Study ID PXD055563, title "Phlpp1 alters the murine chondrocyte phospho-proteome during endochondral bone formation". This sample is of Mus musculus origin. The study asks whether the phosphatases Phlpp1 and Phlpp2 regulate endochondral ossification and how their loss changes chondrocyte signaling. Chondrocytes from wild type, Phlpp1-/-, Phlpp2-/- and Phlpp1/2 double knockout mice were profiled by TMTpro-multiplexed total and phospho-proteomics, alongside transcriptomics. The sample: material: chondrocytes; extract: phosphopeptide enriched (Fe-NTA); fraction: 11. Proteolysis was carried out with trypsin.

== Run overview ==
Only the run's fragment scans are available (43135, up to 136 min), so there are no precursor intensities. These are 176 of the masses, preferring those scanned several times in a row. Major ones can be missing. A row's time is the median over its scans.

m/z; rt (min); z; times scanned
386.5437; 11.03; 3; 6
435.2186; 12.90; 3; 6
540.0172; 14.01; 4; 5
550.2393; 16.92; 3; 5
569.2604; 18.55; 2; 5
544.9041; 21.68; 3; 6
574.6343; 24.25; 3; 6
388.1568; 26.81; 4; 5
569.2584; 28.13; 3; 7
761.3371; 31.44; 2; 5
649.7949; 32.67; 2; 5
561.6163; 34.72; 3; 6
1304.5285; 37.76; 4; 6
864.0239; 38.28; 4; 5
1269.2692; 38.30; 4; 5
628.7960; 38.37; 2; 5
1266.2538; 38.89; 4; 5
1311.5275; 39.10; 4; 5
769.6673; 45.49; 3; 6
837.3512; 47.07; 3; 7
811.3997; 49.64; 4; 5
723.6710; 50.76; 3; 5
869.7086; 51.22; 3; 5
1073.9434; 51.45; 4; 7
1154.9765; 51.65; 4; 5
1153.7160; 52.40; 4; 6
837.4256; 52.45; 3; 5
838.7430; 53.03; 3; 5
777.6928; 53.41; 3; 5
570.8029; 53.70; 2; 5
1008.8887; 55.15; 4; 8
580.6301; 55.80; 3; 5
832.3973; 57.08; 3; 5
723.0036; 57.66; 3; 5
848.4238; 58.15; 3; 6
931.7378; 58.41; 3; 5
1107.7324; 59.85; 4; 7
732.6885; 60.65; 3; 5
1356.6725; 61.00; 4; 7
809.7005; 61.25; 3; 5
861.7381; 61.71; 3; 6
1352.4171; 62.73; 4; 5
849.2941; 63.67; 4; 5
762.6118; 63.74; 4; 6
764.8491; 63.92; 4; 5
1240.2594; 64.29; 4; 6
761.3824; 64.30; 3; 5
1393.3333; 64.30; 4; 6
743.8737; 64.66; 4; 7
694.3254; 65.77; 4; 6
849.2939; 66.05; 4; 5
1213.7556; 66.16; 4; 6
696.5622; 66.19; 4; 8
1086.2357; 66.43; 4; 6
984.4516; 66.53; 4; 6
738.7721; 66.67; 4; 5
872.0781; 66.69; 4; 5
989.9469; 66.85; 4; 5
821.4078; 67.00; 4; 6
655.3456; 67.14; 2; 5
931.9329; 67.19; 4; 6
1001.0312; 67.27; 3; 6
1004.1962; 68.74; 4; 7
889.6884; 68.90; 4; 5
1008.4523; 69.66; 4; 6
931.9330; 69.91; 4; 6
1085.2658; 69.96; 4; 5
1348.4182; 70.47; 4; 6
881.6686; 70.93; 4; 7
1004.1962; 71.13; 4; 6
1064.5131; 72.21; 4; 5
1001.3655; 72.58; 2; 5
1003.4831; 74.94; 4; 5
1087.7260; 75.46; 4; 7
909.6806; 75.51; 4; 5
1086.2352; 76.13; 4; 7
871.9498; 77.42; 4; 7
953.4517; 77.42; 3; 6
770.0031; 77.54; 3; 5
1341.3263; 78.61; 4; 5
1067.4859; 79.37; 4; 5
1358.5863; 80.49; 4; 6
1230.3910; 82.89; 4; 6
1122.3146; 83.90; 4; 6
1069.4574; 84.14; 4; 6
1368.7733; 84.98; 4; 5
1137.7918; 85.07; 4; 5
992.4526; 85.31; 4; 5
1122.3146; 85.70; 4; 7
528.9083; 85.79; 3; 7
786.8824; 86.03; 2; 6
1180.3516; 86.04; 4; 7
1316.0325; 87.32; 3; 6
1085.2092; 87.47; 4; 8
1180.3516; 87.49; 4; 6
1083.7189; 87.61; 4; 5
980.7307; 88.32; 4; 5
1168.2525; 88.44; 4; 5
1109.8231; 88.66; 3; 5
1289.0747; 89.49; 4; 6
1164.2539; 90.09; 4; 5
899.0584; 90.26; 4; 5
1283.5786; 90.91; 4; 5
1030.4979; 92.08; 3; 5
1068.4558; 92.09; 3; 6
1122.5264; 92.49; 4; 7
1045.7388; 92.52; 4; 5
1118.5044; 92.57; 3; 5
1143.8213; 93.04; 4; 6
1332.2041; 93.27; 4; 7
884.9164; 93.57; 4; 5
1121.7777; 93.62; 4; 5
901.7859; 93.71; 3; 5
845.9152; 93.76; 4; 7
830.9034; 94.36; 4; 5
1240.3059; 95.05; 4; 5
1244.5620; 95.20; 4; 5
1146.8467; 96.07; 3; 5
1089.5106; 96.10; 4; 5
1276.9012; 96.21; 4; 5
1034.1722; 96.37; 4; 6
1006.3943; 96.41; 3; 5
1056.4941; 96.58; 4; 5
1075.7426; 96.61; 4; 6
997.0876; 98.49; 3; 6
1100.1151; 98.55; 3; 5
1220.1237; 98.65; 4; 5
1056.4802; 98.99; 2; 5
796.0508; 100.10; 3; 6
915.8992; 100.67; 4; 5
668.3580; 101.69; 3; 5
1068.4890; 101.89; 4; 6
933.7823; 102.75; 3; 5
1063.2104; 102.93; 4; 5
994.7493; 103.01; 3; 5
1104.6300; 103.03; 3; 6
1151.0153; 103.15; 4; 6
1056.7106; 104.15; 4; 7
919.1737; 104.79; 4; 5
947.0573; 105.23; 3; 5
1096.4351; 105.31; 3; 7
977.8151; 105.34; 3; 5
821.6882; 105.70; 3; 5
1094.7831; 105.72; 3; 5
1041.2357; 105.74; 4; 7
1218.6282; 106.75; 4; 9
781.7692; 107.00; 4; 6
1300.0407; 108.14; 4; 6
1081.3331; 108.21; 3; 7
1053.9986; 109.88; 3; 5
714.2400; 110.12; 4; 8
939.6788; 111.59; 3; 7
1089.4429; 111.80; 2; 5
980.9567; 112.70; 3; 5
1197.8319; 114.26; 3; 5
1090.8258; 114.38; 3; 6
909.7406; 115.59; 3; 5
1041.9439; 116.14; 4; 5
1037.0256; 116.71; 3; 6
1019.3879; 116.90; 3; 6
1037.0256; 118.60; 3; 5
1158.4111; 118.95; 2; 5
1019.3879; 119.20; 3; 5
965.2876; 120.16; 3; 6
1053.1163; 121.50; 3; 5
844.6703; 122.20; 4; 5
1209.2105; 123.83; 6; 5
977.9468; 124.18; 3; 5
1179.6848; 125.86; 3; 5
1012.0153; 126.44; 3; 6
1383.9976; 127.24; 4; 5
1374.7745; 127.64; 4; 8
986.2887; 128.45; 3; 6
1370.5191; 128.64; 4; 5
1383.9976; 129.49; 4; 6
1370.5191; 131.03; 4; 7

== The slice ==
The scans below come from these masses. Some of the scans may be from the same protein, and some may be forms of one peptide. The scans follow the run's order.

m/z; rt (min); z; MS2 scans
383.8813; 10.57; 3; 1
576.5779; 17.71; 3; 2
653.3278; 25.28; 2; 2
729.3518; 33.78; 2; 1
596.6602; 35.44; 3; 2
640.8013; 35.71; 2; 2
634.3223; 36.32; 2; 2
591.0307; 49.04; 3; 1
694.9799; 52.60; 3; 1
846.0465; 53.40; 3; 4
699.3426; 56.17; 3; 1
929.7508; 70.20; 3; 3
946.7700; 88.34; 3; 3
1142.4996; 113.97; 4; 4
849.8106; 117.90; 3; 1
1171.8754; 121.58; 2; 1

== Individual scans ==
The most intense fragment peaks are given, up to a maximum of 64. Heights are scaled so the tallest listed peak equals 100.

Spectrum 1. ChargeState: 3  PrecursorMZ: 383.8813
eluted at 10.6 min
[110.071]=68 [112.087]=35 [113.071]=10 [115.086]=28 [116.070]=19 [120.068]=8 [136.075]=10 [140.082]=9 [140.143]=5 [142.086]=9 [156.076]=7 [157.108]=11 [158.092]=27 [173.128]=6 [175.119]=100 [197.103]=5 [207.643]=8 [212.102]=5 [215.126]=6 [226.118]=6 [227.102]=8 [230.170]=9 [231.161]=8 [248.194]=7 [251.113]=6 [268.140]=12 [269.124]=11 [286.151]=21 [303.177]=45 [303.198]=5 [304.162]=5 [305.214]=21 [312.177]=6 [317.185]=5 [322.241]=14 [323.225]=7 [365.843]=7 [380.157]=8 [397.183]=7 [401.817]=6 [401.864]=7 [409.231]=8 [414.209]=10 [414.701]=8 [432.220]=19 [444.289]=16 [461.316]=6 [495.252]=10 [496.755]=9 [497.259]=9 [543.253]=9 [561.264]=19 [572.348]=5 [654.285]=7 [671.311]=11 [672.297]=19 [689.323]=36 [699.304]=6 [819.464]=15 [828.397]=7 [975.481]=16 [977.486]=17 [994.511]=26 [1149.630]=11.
Ion assignments: y1+ at 175.12; y2+ at 304.16; y4+ at 561.26; y6+ at 689.32; b1+ at 461.32; b1++ at 231.16; y1-H2O+ at 157.11; y1-NH3+ at 158.09; y2-H2O+ at 286.15; y4-H2O+ at 543.25; y6-H2O+ at 671.31; y6-NH3+ at 672.30; b3-NH3+ at 572.35; precursor+ at 1149.63; immonium R-NH3 at 112.09; cleaved tag at 305.21
ID: [TMTpro]-RGAQEER
Confidence in the match: 50%
Close rivals: something unlisted - 50%
Protein: Uncharacterized protein (A0ABJ3HKK3), if the peptide is right

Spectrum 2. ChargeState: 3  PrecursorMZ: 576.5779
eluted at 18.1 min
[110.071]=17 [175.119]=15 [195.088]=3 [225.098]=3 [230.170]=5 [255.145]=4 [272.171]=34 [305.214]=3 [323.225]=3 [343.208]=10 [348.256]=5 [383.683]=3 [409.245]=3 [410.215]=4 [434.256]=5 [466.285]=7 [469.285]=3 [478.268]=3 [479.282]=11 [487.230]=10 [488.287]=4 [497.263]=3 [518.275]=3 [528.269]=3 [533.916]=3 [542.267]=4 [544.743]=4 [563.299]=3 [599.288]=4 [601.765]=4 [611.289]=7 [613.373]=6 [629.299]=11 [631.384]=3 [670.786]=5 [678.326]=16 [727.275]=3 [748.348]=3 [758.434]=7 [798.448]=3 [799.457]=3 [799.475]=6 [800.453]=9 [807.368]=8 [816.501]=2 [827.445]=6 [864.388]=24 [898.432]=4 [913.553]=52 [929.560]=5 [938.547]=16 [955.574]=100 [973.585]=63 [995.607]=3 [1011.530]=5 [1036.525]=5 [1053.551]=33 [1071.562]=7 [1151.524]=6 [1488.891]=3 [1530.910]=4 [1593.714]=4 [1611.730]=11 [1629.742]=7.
Ion assignments: y1+ at 175.12; y2+ at 272.17; y6+ at 727.28; b1+ at 434.26; b2+ at 563.30; b3+ at 678.33; b4+ at 807.37; b5+ at 864.39; b7++ at 544.74; b8++ at 601.77; y2-NH3+ at 255.15; y5-H3PO4+ at 542.27; y6-H3PO4+ at 629.30; y7-H3PO4++ at 383.68; immonium H at 110.07; cleaved tag at 305.21
ID: [TMTpro]-EEDEGHSNSS[Phospho]PR
Confidence in the match: 85%
Close rivals: [TMTpro]-EEDEGHSNS[Phospho]SPR - 10%
Protein: Heterogeneous nuclear ribonucleoprotein D0 (Hnrnpd, Q60668)

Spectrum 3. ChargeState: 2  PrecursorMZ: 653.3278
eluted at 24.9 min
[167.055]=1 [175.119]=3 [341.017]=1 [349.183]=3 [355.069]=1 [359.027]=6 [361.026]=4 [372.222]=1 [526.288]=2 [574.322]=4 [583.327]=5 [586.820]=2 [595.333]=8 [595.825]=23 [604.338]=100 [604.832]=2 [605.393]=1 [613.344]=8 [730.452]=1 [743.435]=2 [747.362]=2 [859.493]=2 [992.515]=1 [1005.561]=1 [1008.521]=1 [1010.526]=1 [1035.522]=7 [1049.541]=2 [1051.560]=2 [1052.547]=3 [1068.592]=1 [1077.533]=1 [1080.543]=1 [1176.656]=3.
Ion assignments: y1+ at 175.12; y3+ at 349.18; y7-H3PO4+ at 747.36; b4-H3PO4+ at 730.45; b5-H3PO4+ at 859.49; precursor-H3PO4++ at 604.34
ID: [TMTpro]-RS[Phospho]ISESSR
Confidence in the match: 55%
Close rivals: [TMTpro]-RSIS[Phospho]ESSR - 45%
Protein: Pinin (Pnn, O35691)

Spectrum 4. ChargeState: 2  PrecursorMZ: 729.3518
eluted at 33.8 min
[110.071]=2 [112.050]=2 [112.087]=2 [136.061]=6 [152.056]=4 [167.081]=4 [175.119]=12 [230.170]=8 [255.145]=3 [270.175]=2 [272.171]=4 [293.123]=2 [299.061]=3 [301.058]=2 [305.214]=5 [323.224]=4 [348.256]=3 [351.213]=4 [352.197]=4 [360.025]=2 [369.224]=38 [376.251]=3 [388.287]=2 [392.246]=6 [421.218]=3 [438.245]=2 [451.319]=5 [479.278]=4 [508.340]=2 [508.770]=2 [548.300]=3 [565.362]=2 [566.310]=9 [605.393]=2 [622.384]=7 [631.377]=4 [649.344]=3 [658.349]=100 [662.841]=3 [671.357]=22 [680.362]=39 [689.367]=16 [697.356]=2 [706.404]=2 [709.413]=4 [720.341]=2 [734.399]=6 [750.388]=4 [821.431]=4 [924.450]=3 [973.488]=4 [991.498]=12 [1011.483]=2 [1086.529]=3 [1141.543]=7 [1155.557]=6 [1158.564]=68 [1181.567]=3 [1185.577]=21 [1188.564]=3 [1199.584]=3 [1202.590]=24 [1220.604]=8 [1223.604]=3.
Ion assignments: y1+ at 175.12; y2+ at 272.17; y3+ at 369.22; b1+ at 392.25; b2+ at 479.28; b3+ at 566.31; b5+ at 734.40; b6+ at 821.43; y2-NH3+ at 255.15; y3-H2O+ at 351.21; y3-NH3+ at 352.20; y4-H3PO4+ at 438.25; y7-H3PO4+ at 697.36; b3-H2O+ at 548.30; b8-H3PO4+ at 991.50; a5+ at 706.40; precursor-H3PO4++ at 680.36; precursor-H2O++ at 720.34; immonium R-NH3 at 112.09; cleaved tag at 305.21
ID: [TMTpro]-SSSPASTS[Phospho]PPR
Confidence in the match: 98%
Protein: T-complex protein 11-like protein 2 (Tcp11l2, Q8K1H7)

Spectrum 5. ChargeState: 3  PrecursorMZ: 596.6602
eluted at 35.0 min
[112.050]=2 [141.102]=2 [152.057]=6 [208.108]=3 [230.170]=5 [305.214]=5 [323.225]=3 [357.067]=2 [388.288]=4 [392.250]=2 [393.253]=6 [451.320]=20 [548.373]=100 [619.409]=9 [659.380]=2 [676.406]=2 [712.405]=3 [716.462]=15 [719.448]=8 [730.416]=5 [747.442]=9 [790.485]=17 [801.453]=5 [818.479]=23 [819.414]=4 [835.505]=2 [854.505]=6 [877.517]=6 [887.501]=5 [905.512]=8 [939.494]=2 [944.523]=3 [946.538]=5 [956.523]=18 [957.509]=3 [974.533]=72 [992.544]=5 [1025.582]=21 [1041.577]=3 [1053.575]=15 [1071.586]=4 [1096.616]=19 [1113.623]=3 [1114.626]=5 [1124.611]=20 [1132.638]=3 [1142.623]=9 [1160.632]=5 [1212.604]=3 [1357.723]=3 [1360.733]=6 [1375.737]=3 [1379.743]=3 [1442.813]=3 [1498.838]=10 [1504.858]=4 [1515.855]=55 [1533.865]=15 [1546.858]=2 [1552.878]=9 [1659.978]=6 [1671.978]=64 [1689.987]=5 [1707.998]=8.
Ion assignments: y1+ at 451.32; y2+ at 548.37; y3+ at 619.41; y4+ at 716.46; b4+ at 676.41; b5+ at 747.44; b6+ at 818.48; b7+ at 905.51; b4-NH3+ at 659.38; b5-NH3+ at 730.42; b6-NH3+ at 801.45; b7-H2O+ at 887.50; b8-H3PO4+ at 974.53; b9-H3PO4+ at 1071.59; b10-H3PO4+ at 1142.62; a5+ at 719.45; a6+ at 790.49; a7+ at 877.52; cleaved tag at 305.21
ID: [TMTpro]-RGASAASS[Phospho]PAPK[TMTpro]
Confidence in the match: 98%
Protein: H1.10 linker histone (H1f10, A0A991ENW0)

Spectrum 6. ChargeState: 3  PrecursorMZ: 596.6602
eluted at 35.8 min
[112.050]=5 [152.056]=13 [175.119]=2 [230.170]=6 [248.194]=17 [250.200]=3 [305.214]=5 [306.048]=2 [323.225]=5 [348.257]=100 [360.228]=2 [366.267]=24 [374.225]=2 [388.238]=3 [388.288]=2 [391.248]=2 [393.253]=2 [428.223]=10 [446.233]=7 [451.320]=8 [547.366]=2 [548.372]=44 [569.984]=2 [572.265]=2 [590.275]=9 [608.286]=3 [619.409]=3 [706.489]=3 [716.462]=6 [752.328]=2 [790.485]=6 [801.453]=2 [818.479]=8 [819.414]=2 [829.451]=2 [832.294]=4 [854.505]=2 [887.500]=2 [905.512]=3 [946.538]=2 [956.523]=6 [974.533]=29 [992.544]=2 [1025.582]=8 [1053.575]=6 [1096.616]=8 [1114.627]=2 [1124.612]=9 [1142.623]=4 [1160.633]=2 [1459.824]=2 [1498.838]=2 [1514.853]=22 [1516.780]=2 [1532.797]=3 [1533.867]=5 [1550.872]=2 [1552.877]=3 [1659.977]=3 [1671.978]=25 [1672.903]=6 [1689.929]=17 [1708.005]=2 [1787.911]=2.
The same precursor as scan 5. The peaks in common include that scan's b6+, b7+, y1+, y2+, y3+ and y4+.
Ion assignments: y1+ at 451.32; y2+ at 548.37; y3+ at 619.41; y4+ at 716.46; b5++ at 374.23; b6+ at 818.48; b7+ at 905.51; b6-NH3+ at 801.45; b7-H2O+ at 887.50; b8-H3PO4+ at 974.53; b10-H3PO4+ at 1142.62; a6+ at 790.49; cleaved tag at 305.21
ID: [TMTpro]-RGASAASS[Phospho]PAPK[TMTpro]
Confidence in the match: 98%
Protein: H1.10 linker histone (H1f10, A0A991ENW0)

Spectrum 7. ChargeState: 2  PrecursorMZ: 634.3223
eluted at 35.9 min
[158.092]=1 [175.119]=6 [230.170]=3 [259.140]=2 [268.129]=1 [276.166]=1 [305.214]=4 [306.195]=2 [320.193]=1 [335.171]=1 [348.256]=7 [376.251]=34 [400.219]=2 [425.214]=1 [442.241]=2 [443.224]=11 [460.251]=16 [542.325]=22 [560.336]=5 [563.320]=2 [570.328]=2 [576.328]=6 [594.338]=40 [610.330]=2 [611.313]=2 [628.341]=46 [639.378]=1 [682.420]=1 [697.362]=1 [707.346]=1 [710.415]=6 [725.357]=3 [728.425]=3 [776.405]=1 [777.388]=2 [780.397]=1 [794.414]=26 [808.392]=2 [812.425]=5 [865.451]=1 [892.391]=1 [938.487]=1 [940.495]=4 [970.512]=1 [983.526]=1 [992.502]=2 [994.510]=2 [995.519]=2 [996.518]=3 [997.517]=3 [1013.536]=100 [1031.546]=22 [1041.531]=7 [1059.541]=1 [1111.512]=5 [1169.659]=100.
Ion assignments: y1+ at 175.12; y2+ at 276.17; y4+ at 460.25; y6+ at 628.34; y8+ at 892.39; b1+ at 376.25; b5+ at 808.39; y1-NH3+ at 158.09; y2-NH3+ at 259.14; y4-H2O+ at 442.24; y4-NH3+ at 443.22; y6-H2O+ at 610.33; y6-NH3+ at 611.31; y7-H3PO4+ at 697.36; y8-H3PO4+ at 794.41; b3-H3PO4+ at 542.33; b4-H3PO4+ at 639.38; b5-H3PO4+ at 710.42; a1+ at 348.26; a5+ at 780.40; cleaved tag at 305.21
ID: [TMTpro]-APS[Phospho]PAPSTR
Confidence in the match: 99%
Protein: Killer cell lectin-like receptor subfamily G member 2 (Klrg2, Q3UM83)

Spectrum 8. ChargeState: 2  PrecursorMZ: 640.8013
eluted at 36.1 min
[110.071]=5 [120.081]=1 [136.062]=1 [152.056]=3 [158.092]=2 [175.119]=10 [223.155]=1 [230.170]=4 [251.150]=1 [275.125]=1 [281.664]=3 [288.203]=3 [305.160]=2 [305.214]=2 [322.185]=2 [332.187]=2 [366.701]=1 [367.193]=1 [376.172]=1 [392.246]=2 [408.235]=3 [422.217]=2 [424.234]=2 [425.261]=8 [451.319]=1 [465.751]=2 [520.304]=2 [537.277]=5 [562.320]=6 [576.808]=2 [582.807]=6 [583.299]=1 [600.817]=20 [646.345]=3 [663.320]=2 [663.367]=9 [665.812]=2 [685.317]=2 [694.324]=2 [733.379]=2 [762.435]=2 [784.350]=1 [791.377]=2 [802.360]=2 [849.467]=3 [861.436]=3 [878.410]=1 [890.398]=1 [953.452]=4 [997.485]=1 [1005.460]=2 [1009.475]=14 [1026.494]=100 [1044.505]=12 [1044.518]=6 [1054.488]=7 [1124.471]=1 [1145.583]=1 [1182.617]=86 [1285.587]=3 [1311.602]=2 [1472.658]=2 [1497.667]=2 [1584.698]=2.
Ion assignments: y1+ at 175.12; y2+ at 322.19; y4+ at 537.28; b1+ at 392.25; b2+ at 520.30; y1-NH3+ at 158.09; y2-NH3+ at 305.16; y6-H3PO4+ at 663.32; y7-H3PO4+ at 791.38; b4-H3PO4+ at 646.35; b5-H3PO4+ at 733.38; b6-H3PO4+ at 861.44; immonium F at 120.08; cleaved tag at 305.21
ID: [TMTpro]-SQGS[Phospho]SQFR
Confidence in the match: 90%
Protein: Serine/threonine-protein phosphatase 2A 56 kDa regulatory subunit alpha isoform (Ppp2r5a, Q6PD03)

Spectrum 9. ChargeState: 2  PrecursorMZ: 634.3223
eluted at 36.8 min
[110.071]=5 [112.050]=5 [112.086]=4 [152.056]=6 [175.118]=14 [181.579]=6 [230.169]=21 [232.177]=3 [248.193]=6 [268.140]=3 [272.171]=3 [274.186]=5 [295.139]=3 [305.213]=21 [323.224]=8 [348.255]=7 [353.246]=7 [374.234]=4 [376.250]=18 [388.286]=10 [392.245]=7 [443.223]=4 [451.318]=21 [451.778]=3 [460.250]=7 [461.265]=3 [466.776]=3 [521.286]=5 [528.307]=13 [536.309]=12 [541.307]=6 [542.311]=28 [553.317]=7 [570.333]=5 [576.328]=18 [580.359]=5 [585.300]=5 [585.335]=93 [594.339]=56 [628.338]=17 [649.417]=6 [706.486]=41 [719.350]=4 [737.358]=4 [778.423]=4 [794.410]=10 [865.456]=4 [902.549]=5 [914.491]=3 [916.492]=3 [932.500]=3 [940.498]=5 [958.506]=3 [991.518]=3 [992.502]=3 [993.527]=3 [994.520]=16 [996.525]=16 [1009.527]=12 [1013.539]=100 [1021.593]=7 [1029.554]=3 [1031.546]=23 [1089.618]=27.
Same precursor as scan 7. Shared peaks include that scan's b1+, y1+, y4+ and y6+.
Ion assignments: y1+ at 175.12; y4+ at 460.25; y6+ at 628.34; b1+ at 376.25; b4+ at 737.36; y4-NH3+ at 443.22; y8-H3PO4+ at 794.41; a1+ at 348.26; precursor-H3PO4++ at 585.34; immonium R-NH3 at 112.09; cleaved tag at 305.21
ID: [TMTpro]-APS[Phospho]PAPSTR
Confidence in the match: 99%
Protein: Killer cell lectin-like receptor subfamily G member 2 (Klrg2, Q3UM83)

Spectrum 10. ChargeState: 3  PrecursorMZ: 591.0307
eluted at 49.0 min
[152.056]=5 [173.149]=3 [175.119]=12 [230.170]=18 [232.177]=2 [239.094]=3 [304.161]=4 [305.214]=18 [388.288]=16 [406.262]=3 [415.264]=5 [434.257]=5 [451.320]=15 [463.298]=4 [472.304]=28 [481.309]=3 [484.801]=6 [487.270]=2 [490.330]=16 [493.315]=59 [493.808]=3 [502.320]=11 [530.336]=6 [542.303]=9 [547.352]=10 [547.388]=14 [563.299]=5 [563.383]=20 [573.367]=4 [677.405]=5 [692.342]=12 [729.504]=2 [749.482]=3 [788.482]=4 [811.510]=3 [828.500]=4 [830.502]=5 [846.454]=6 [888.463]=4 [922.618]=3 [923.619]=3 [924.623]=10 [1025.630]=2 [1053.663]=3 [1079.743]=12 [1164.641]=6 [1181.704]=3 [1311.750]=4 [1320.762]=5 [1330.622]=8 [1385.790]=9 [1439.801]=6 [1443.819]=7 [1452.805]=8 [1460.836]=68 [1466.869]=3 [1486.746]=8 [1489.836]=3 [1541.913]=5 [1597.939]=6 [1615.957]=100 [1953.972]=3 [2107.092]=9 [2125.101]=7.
Ion assignments: y1+ at 451.32; y4+ at 1079.74; b1+ at 434.26; b2+ at 563.30; b3+ at 692.34; b5+ at 888.46; b6+ at 1320.76; a1+ at 406.26; cleaved tag at 305.21
ID: [TMTpro]-EEEPVK[TMTpro]K[TMTpro]
Confidence in the match: 90%
Protein: Heterogeneous nuclear ribonucleoprotein D0 (Hnrnpd, Q60668) (or a close relative)

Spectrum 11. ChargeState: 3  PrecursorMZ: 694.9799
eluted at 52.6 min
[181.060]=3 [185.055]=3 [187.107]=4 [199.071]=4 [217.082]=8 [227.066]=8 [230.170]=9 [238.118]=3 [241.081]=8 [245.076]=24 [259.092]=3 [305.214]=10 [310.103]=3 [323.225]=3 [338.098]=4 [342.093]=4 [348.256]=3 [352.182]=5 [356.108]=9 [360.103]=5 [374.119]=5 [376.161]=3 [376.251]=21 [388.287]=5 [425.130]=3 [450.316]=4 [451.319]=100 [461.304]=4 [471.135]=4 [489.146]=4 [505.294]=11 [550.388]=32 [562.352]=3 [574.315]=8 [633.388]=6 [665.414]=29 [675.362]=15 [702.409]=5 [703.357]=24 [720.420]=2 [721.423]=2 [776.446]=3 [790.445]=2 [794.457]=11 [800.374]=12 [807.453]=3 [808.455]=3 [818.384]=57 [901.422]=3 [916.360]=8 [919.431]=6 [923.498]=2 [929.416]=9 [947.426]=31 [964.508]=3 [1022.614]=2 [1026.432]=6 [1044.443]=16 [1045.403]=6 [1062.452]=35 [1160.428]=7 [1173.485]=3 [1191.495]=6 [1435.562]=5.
Ion assignments: y1+ at 451.32; y2+ at 550.39; y3+ at 665.41; y4+ at 794.46; y5+ at 923.50; b1+ at 376.25; b2+ at 505.29; b5+ at 916.36; b6+ at 1045.40; b7+ at 1160.43; y4-H2O+ at 776.45; b3-H3PO4+ at 574.32; b4-H3PO4+ at 703.36; b5-H3PO4+ at 818.38; b6-H3PO4+ at 947.43; b7-H3PO4+ at 1062.45; b8-H3PO4+ at 1191.50; b10-H3PO4+ at 1435.56; a1+ at 348.26; ED-CO internal at 217.08; ED-H2O internal at 227.07; EE-H2O internal at 241.08; ED internal at 245.08; EE internal at 259.09; DED-H2O internal at 342.09; EDE-H2O internal at 356.11; DED internal at 360.10; EDE internal at 374.12; EDED internal at 489.15; cleaved tag at 305.21
ID: [TMTpro]-AES[Phospho]EDEDEEDVK[TMTpro]
Confidence in the match: 99%
Protein: Nucleophosmin (Npm1, Q61937)

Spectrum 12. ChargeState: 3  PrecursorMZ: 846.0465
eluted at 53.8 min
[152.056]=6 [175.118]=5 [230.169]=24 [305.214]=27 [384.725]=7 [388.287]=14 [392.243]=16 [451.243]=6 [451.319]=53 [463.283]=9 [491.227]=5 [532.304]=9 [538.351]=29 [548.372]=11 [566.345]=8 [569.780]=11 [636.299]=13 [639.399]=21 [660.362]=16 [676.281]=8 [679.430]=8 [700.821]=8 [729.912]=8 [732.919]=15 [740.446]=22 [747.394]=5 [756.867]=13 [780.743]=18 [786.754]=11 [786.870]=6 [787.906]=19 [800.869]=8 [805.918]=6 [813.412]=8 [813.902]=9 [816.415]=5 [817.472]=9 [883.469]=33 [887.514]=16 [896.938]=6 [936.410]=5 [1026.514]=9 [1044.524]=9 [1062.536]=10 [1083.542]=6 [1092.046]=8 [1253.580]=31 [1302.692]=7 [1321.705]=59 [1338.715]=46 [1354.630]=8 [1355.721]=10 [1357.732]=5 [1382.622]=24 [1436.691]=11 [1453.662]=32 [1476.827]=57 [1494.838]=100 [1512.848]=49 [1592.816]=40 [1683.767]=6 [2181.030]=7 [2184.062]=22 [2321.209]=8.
Ion assignments: y1+ at 451.32; y2+ at 538.35; y3+ at 639.40; y4+ at 740.45; y5+ at 887.51; b5++ at 491.23; y12-H3PO4++ at 786.87; b4-H3PO4++ at 384.73; b5-H3PO4+ at 883.47; b9-H3PO4++ at 676.28; cleaved tag at 305.21
ID: [TMTpro]-RTHS[Phospho]DAS[Phospho]DDEAFTTSK[TMTpro]
Confidence in the match: 80%
Close rivals: [TMTpro]-RT[Phospho]HSDAS[Phospho]DDEAFTTSK[TMTpro] - 15%
Protein: Rho GTPase-activating protein 5 (Arhgap5, P97393)

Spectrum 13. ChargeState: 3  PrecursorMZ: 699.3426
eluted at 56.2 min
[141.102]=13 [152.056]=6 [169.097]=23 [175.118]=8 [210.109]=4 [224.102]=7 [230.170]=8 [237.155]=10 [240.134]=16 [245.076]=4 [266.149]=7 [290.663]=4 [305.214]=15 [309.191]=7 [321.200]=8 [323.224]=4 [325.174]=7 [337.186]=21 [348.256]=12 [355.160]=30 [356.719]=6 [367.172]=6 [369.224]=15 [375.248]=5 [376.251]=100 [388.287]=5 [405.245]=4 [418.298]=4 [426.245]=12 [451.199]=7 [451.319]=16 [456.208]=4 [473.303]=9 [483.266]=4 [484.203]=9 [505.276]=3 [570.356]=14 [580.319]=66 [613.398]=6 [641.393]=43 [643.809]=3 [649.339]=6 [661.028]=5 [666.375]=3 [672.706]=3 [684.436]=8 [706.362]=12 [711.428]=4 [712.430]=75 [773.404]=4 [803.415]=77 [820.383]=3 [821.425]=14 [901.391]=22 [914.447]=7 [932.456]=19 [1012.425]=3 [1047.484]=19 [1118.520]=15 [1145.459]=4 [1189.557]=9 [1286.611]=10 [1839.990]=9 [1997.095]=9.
Ion assignments: y1+ at 175.12; y3+ at 369.22; y4+ at 426.25; y5+ at 483.27; y6+ at 580.32; y6++ at 290.66; y9+ at 901.39; y9++ at 451.20; y11+ at 1145.46; b1+ at 376.25; b2+ at 473.30; b3+ at 570.36; b4+ at 641.39; b5+ at 712.43; y7-H3PO4+ at 649.34; y7-H3PO4++ at 325.17; y8-H3PO4+ at 706.36; y9-H3PO4+ at 803.42; y10-H3PO4+ at 932.46; y10-H2O+ at 1012.43; y11-H3PO4+ at 1047.48; y12-H3PO4+ at 1118.52; y13-H3PO4+ at 1189.56; y14-H3PO4+ at 1286.61; y14-H3PO4++ at 643.81; a1+ at 348.26; a4+ at 613.40; a5+ at 684.44; PA-CO internal at 141.10; PA internal at 169.10; PAA internal at 240.13; DE internal at 245.08; PPA internal at 266.15; PPAA internal at 337.19; PAAD internal at 355.16; PAADE internal at 484.20; PPAAPA internal at 505.28; cleaved tag at 305.21
ID: [TMTpro]-APPAAPAADEPGS[Phospho]PGGPPR
Confidence in the match: 99%
Protein: Isoform 2 of NHS-like protein 3 (Nhsl3, A2A7S8-2)

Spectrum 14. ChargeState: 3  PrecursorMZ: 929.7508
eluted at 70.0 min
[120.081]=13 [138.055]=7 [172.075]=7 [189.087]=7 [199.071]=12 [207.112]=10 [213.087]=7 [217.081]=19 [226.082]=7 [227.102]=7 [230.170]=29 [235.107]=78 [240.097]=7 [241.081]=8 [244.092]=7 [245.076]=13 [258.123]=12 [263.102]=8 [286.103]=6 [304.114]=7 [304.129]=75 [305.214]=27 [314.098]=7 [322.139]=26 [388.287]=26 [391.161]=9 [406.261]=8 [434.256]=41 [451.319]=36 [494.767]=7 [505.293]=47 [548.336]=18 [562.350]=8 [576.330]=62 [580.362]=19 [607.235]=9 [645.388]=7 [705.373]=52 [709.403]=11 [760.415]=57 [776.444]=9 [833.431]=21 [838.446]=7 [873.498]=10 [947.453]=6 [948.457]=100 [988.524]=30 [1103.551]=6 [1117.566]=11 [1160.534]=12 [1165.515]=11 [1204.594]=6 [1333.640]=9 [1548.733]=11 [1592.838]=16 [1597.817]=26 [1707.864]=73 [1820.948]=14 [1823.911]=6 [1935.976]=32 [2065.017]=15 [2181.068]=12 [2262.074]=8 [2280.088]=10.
Ion assignments: b1+ at 434.26; b2+ at 505.29; b3+ at 576.33; b4+ at 705.37; b5+ at 833.43; b6+ at 948.46; b8+ at 1160.53; b9+ at 1592.84; b10+ at 1707.86; b11+ at 1820.95; b12+ at 1935.98; b13+ at 2065.02; y2-H3PO4+ at 235.11; y3-H3PO4+ at 322.14; a1+ at 406.26; a3+ at 548.34; ES-CO internal at 189.09; ES-H2O internal at 199.07; DP internal at 213.09; ES internal at 217.08; QD internal at 244.09; DE internal at 245.08; SES-H2O internal at 286.10; SES internal at 304.11; PDK[TMTpro] internal at 645.39; DPDK[TMTpro] internal at 760.42; DK[TMTpro]DI internal at 776.44; PDK[TMTpro]DI internal at 873.50; PDK[TMTpro]DID internal at 988.52; immonium F at 120.08; cleaved tag at 305.21
ID: [TMTpro]-EAAEQDPDK[TMTpro]DIDESESSS[Phospho]F
Confidence in the match: 80%
Close rivals: [TMTpro]-EAAEQDPDK[TMTpro]DIDESESS[Phospho]SF - 15%
Protein: Crooked neck-like protein 1 (Crnkl1, P63154)

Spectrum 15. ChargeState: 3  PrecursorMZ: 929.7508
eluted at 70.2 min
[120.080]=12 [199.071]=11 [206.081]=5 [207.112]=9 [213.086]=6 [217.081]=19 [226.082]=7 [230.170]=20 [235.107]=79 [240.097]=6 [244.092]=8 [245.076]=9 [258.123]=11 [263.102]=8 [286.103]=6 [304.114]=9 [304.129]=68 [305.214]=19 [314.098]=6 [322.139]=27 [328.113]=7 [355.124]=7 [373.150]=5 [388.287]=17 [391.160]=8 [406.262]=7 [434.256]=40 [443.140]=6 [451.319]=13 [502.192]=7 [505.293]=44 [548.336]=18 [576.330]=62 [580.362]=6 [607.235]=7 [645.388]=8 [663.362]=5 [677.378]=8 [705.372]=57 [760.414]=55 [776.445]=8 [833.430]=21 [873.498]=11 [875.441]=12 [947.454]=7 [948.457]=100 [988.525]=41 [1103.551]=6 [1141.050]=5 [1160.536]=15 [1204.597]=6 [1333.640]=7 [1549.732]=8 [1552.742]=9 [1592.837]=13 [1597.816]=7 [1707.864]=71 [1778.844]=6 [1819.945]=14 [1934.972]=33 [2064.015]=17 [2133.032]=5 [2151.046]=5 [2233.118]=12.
Ion assignments: b1+ at 434.26; b2+ at 505.29; b3+ at 576.33; b4+ at 705.37; b5+ at 833.43; b6+ at 948.46; b8+ at 1160.54; b9+ at 1592.84; b10+ at 1707.86; b15++ at 1141.05; y2-H3PO4+ at 235.11; y3-H3PO4+ at 322.14; a1+ at 406.26; a3+ at 548.34; a4+ at 677.38; ES-H2O internal at 199.07; DP internal at 213.09; ES internal at 217.08; QD internal at 244.09; DE internal at 245.08; SES-H2O internal at 286.10; SES internal at 304.11; DPD internal at 328.11; PDK[TMTpro] internal at 645.39; DK[TMTpro]D internal at 663.36; DPDK[TMTpro] internal at 760.41; DK[TMTpro]DI internal at 776.45; PDK[TMTpro]DI internal at 873.50; PDK[TMTpro]DID internal at 988.53; immonium F at 120.08; cleaved tag at 305.21
ID: [TMTpro]-EAAEQDPDK[TMTpro]DIDESESSS[Phospho]F
Confidence in the match: 85%
Close rivals: [TMTpro]-EAAEQDPDK[TMTpro]DIDESESS[Phospho]SF - 10%
Protein: Crooked neck-like protein 1 (Crnkl1, P63154)

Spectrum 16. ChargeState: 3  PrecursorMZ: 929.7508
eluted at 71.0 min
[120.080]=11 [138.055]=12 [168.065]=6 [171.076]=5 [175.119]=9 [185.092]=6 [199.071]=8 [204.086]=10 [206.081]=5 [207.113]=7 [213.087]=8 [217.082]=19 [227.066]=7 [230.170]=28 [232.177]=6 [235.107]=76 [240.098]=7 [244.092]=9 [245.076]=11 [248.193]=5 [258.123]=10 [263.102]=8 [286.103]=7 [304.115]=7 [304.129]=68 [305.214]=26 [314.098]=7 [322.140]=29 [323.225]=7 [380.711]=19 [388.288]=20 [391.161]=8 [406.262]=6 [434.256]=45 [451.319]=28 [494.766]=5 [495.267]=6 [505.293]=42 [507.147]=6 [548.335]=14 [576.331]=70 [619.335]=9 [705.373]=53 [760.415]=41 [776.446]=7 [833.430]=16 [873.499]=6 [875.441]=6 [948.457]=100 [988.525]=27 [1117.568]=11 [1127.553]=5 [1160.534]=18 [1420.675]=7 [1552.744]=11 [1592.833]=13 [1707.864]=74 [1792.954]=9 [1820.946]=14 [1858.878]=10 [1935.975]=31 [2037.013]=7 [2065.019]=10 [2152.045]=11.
The same precursor as scan 15. Recurring here: that scan's b2+, b3+, b4+, b5+, b6+, b8+, b9+ and b10+.
Ion assignments: y4+ at 507.15; b1+ at 434.26; b2+ at 505.29; b3+ at 576.33; b4+ at 705.37; b5+ at 833.43; b6+ at 948.46; b8+ at 1160.53; b9+ at 1592.83; b10+ at 1707.86; b11+ at 1820.95; b12+ at 1935.98; b13+ at 2065.02; b14+ at 2152.05; y2-H3PO4+ at 235.11; y3-H3PO4+ at 322.14; a1+ at 406.26; a3+ at 548.34; a11+ at 1792.95; a13+ at 2037.01; DP-CO internal at 185.09; ES-H2O internal at 199.07; DP internal at 213.09; ES internal at 217.08; DE-H2O internal at 227.07; QD internal at 244.09; DE internal at 245.08; SES-H2O internal at 286.10; SES internal at 304.12; DPDK[TMTpro] internal at 760.42; DK[TMTpro]DI internal at 776.45; PDK[TMTpro]DI internal at 873.50; PDK[TMTpro]DID internal at 988.53; immonium F at 120.08; cleaved tag at 305.21
ID: [TMTpro]-EAAEQDPDK[TMTpro]DIDESESSS[Phospho]F
Confidence in the match: 85%
Close rivals: [TMTpro]-EAAEQDPDK[TMTpro]DIDESESS[Phospho]SF - 10%
Protein: Crooked neck-like protein 1 (Crnkl1, P63154)

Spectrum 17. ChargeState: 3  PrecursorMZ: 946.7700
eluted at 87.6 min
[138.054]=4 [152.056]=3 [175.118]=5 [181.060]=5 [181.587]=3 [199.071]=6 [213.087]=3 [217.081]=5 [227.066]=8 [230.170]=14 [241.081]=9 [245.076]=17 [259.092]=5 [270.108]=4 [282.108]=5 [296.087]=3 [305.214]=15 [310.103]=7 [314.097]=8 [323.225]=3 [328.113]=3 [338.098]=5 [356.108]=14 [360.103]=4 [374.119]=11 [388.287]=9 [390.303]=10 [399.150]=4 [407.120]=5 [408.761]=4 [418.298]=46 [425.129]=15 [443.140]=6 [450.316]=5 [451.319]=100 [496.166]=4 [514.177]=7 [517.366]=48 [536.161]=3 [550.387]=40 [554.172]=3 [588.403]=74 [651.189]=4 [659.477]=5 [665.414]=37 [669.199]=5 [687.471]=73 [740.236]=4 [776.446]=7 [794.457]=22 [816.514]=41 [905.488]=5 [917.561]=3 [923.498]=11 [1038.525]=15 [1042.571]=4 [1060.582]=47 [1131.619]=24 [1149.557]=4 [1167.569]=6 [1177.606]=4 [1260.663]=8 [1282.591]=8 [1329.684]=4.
Relative to scan 11, this peptide measures about 755.37 Da heavier. Recurring here: scan 11's y1+, y2+, y3+, y4+ and y5+. Shifted by that mass: scan 11's b1+ to 1131.62 (b8+ here), b2+ to 1260.66 (b9+ here).
Ion assignments: y1+ at 451.32; y2+ at 550.39; y3+ at 665.41; y4+ at 794.46; y5+ at 923.50; y6+ at 1038.53; y7+ at 1167.57; y8+ at 1282.59; b1+ at 418.30; b2+ at 517.37; b3+ at 588.40; b4+ at 687.47; b5+ at 816.51; b7+ at 1060.58; b8+ at 1131.62; b9+ at 1260.66; y4-H2O+ at 776.45; y5-H2O+ at 905.49; y7-H2O+ at 1149.56; b7-H2O+ at 1042.57; b10-H3PO4+ at 1329.68; a1+ at 390.30; a4+ at 659.48; ED-CO internal at 217.08; ED-H2O internal at 227.07; EE-H2O internal at 241.08; ED internal at 245.08; EE internal at 259.09; EED-H2O internal at 356.11; DED internal at 360.10; EED internal at 374.12; cleaved tag at 305.21
ID: [TMTpro]-LVAVEEDAES[Phospho]EDEDEEDVK[TMTpro]
Confidence in the match: 99%
Protein: Nucleophosmin (Npm1, Q61937)

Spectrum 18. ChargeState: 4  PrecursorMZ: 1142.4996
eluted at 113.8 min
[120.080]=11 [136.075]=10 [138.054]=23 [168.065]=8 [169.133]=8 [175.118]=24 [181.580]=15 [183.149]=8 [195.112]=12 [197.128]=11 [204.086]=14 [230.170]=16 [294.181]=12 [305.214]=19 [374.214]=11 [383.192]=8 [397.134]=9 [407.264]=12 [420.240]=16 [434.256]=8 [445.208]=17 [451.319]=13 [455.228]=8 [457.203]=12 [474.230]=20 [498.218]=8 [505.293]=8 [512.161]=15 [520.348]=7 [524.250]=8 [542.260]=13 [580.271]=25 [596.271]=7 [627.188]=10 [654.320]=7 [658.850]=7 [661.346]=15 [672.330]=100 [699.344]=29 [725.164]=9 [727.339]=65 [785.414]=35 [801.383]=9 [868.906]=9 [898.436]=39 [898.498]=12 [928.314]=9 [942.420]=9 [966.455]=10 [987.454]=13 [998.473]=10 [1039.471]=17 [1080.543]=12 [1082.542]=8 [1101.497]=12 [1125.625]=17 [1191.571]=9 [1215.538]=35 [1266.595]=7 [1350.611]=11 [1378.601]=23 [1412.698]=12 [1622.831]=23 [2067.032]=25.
Ion assignments: y1+ at 175.12; y4+ at 474.23; y6+ at 672.33; y7+ at 785.41; y8+ at 898.50; y10+ at 1125.63; y13+ at 1412.70; y15+ at 1622.83; y19+ at 2067.03; y20++ at 1082.54; b1+ at 420.24; b2+ at 580.27; b3+ at 727.34; b5+ at 987.45; b6+ at 1101.50; b7+ at 1215.54; b8+ at 1378.60; y4-NH3+ at 457.20; y6-H2O+ at 654.32; a3+ at 699.34; a8+ at 1350.61; PP internal at 195.11; PIGD internal at 383.19; PPYS internal at 445.21; PPPY internal at 455.23; PIGDD internal at 498.22; PPPYS internal at 542.26; PDS[Phospho]DDD internal at 725.16; immonium F at 120.08; immonium Y at 136.08; cleaved tag at 305.21
ID: [TMTpro]-DC[Carbamidomethyl]FPYNNYPDS[Phospho]DDDTEAPPPYSPIGDDVQLLPTPSDR
Confidence in the match: 55%
Close rivals: [TMTpro]-DC[Carbamidomethyl]FPYNNYPDSDDDT[Phospho]EAPPPYSPIGDDVQLLPTPSDR - 25%; [TMTpro]-DC[Carbamidomethyl]FPYNNYPDSDDDTEAPPPYS[Phospho]PIGDDVQLLPTPSDR - 10%; something unlisted - 10%
Protein: Rho GTPase-activating protein 5 (Arhgap5, P97393)

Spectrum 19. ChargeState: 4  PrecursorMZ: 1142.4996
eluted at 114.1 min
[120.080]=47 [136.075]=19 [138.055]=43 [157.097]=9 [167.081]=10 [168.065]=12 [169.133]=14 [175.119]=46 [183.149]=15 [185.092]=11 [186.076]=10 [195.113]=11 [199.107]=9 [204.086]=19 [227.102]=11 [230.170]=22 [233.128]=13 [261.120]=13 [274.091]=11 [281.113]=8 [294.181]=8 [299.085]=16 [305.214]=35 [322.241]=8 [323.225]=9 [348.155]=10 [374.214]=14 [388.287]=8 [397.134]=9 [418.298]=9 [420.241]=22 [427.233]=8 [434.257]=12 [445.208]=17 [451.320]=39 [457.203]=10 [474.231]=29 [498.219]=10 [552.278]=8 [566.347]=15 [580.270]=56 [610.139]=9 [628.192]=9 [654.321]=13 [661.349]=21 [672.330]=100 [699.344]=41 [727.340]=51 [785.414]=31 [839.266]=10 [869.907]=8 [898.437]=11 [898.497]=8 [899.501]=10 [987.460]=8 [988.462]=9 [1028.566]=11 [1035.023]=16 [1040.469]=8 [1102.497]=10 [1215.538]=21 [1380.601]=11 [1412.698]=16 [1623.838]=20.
Ion assignments: y1+ at 175.12; y4+ at 474.23; y6+ at 672.33; y7+ at 785.41; y8+ at 898.50; y13+ at 1412.70; b1+ at 420.24; b2+ at 580.27; b3+ at 727.34; b5+ at 987.46; b7+ at 1215.54; y4-NH3+ at 457.20; y6-H2O+ at 654.32; a2+ at 552.28; a3+ at 699.34; PS-CO internal at 157.10; PS-H2O internal at 167.08; PS internal at 185.09; PP internal at 195.11; PT internal at 199.11; PIGDD internal at 498.22; immonium F at 120.08; immonium Y at 136.08; cleaved tag at 305.21; b5+ isotope at 988.46
ID: [TMTpro]-DC[Carbamidomethyl]FPYNNYPDSDDDTEAPPPYS[Phospho]PIGDDVQLLPTPSDR
Confidence in the match: 40%
Close rivals: [TMTpro]-DC[Carbamidomethyl]FPYNNYPDSDDDTEAPPPY[Phospho]SPIGDDVQLLPTPSDR - 20%; [TMTpro]-DC[Carbamidomethyl]FPYNNY[Phospho]PDSDDDTEAPPPYSPIGDDVQLLPTPSDR - 15%; [TMTpro]-DC[Carbamidomethyl]FPYNNYPDS[Phospho]DDDTEAPPPYSPIGDDVQLLPTPSDR - 10%; something unlisted - 15%
Protein: Rho GTPase-activating protein 5 (Arhgap5, P97393)

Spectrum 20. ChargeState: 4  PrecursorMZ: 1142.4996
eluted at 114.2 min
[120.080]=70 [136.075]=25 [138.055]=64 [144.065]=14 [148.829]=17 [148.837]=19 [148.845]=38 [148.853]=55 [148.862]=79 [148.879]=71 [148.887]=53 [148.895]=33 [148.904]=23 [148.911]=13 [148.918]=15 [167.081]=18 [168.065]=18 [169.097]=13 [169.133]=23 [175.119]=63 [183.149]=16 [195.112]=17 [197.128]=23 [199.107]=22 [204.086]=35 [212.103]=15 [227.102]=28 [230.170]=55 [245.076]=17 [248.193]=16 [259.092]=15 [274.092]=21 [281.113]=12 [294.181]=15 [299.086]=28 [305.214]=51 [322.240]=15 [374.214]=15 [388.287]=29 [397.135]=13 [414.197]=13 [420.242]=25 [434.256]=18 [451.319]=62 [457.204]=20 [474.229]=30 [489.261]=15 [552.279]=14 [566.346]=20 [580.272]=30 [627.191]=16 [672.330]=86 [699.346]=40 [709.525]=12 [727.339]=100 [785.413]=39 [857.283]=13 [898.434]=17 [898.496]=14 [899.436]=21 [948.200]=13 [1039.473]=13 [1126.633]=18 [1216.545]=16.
Ion assignments: y1+ at 175.12; y4+ at 474.23; y6+ at 672.33; y7+ at 785.41; y8+ at 898.50; b1+ at 420.24; b2+ at 580.27; b3+ at 727.34; y4-NH3+ at 457.20; a2+ at 552.28; a3+ at 699.35; immonium F at 120.08; immonium Y at 136.08; cleaved tag at 305.21
ID: [TMTpro]-DC[Carbamidomethyl]FPY[Phospho]NNYPDSDDDTEAPPPYSPIGDDVQLLPTPSDR
Confidence in the match: 20%
Close rivals: [TMTpro]-DC[Carbamidomethyl]FPYNNY[Phospho]PDSDDDTEAPPPYSPIGDDVQLLPTPSDR - 20%; [TMTpro]-DC[Carbamidomethyl]FPYNNYPDSDDDTEAPPPY[Phospho]SPIGDDVQLLPTPSDR - 10%; [TMTpro]-DC[Carbamidomethyl]FPYNNYPDSDDDTEAPPPYS[Phospho]PIGDDVQLLPTPSDR - 5%; something unlisted - 45%
Protein: Rho GTPase-activating protein 5 (Arhgap5, P97393), if the peptide is right

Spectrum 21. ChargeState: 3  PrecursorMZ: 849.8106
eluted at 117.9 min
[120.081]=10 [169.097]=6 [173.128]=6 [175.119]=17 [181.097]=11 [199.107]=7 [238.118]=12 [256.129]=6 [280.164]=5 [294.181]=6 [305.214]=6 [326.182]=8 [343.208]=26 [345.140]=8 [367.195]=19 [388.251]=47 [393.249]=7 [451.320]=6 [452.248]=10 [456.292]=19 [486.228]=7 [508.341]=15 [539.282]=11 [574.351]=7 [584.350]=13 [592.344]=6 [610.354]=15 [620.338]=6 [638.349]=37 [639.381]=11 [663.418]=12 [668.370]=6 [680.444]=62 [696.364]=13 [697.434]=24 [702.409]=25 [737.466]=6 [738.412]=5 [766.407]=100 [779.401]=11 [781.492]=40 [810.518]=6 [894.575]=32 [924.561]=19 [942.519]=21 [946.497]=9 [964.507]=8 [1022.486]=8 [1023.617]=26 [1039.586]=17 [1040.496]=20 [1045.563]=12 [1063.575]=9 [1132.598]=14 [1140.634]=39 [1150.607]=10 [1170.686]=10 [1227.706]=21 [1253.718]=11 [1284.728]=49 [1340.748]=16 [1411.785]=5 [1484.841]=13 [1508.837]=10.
Ion assignments: y1+ at 175.12; y6+ at 680.44; y7+ at 781.49; y8+ at 894.58; y9+ at 1023.62; y10+ at 1170.69; y11+ at 1227.71; y12+ at 1284.73; y14+ at 1484.84; b1+ at 452.25; b2+ at 539.28; b3+ at 638.35; b4+ at 766.41; b6+ at 964.51; b7+ at 1063.58; b8+ at 1150.61; y6-NH3+ at 663.42; y20-H2O++ at 1039.59; b3-CH4SO+ at 574.35; b3-H2O+ at 620.34; b4-CH4SO+ at 702.41; b6-H2O+ at 946.50; b7-H2O+ at 1045.56; b8-H2O+ at 1132.60; a3+ at 610.35; a4+ at 738.41; PT-H2O internal at 181.10; PT internal at 199.11; PPV internal at 294.18; PPVV internal at 393.25; immonium F at 120.08; cleaved tag at 305.21
ID: [TMTpro]-M[Oxidation]SVQPTVSLGGFEITPPVVLR
Confidence in the match: 99%
Protein: Nucleophosmin (Npm1, Q61937)

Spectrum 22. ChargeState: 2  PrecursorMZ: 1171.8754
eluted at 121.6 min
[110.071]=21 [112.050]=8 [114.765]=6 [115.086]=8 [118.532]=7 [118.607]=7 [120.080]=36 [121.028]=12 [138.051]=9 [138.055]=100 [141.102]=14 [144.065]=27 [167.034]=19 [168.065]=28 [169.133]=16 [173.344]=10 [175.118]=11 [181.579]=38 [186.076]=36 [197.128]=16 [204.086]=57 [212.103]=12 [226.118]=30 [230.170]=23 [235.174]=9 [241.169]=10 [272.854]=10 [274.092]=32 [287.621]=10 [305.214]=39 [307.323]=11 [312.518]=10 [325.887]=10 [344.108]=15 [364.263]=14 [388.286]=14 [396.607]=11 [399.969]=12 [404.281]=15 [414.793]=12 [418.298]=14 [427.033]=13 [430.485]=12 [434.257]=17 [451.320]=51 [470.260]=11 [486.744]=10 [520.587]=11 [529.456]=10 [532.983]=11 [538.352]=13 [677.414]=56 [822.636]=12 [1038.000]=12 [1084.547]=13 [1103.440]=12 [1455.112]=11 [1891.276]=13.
Ion assignments: -
ID: unidentified

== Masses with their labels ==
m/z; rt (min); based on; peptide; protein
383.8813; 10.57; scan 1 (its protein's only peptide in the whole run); [TMTpro]-RGAQEER (uncertain); Uncharacterized protein (A0ABJ3HKK3), if the peptide is right (rests on one peptide)
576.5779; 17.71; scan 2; [TMTpro]-EEDEGHSNSS[Phospho]PR (site uncertain); Hnrnpd
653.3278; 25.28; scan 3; [TMTpro]-RS[Phospho]ISESSR (site uncertain); Pnn
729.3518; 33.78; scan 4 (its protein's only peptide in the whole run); [TMTpro]-SSSPASTS[Phospho]PPR; Tcp11l2 (rests on one peptide)
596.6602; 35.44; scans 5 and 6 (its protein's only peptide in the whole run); [TMTpro]-RGASAASS[Phospho]PAPK[TMTpro]; H1f10 (rests on one peptide)
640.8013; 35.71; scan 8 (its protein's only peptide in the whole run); [TMTpro]-SQGS[Phospho]SQFR; Ppp2r5a (rests on one peptide)
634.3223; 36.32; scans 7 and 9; [TMTpro]-APS[Phospho]PAPSTR; Klrg2
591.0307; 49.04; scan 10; [TMTpro]-EEEPVK[TMTpro]K[TMTpro]; Hnrnpd (or a close relative)
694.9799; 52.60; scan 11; [TMTpro]-AES[Phospho]EDEDEEDVK[TMTpro]; Npm1
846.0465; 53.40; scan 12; [TMTpro]-RTHS[Phospho]DAS[Phospho]DDEAFTTSK[TMTpro] (site uncertain); Arhgap5
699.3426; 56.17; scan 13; [TMTpro]-APPAAPAADEPGS[Phospho]PGGPPR; Nhsl3
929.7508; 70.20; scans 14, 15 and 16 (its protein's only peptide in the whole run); [TMTpro]-EAAEQDPDK[TMTpro]DIDESESSS[Phospho]F (site uncertain); Crnkl1 (rests on one peptide)
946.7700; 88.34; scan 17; [TMTpro]-LVAVEEDAES[Phospho]EDEDEEDVK[TMTpro]; Npm1
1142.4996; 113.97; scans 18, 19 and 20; [TMTpro]-DC[Carbamidomethyl]FPYNNYPDS[Phospho]DDDTEAPPPYSPIGDDVQLLPTPSDR (site uncertain); Arhgap5
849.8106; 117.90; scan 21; [TMTpro]-M[Oxidation]SVQPTVSLGGFEITPPVVLR; Npm1
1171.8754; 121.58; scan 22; unassigned; -

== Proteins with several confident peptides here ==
- Scans 2 and 10: 2 peptides of Heterogeneous nuclear ribonucleoprotein D0 (Hnrnpd, Q60668). These scans cover residues 74-85 and 232-238 of its 355 residues. 1 of the peptides could also come from a close relative.
- Scans 11, 17 and 21: 3 peptides of Nucleophosmin (Npm1, Q61937). These scans cover residues 81-101 and 116-134 of its 292 residues.
- Scans 12, 18 and 19: 2 peptides of Rho GTPase-activating protein 5 (Arhgap5, P97393). These scans cover residues 971-1007 and 1171-1186 of its 1503 residues. Scan 20 may belong here too.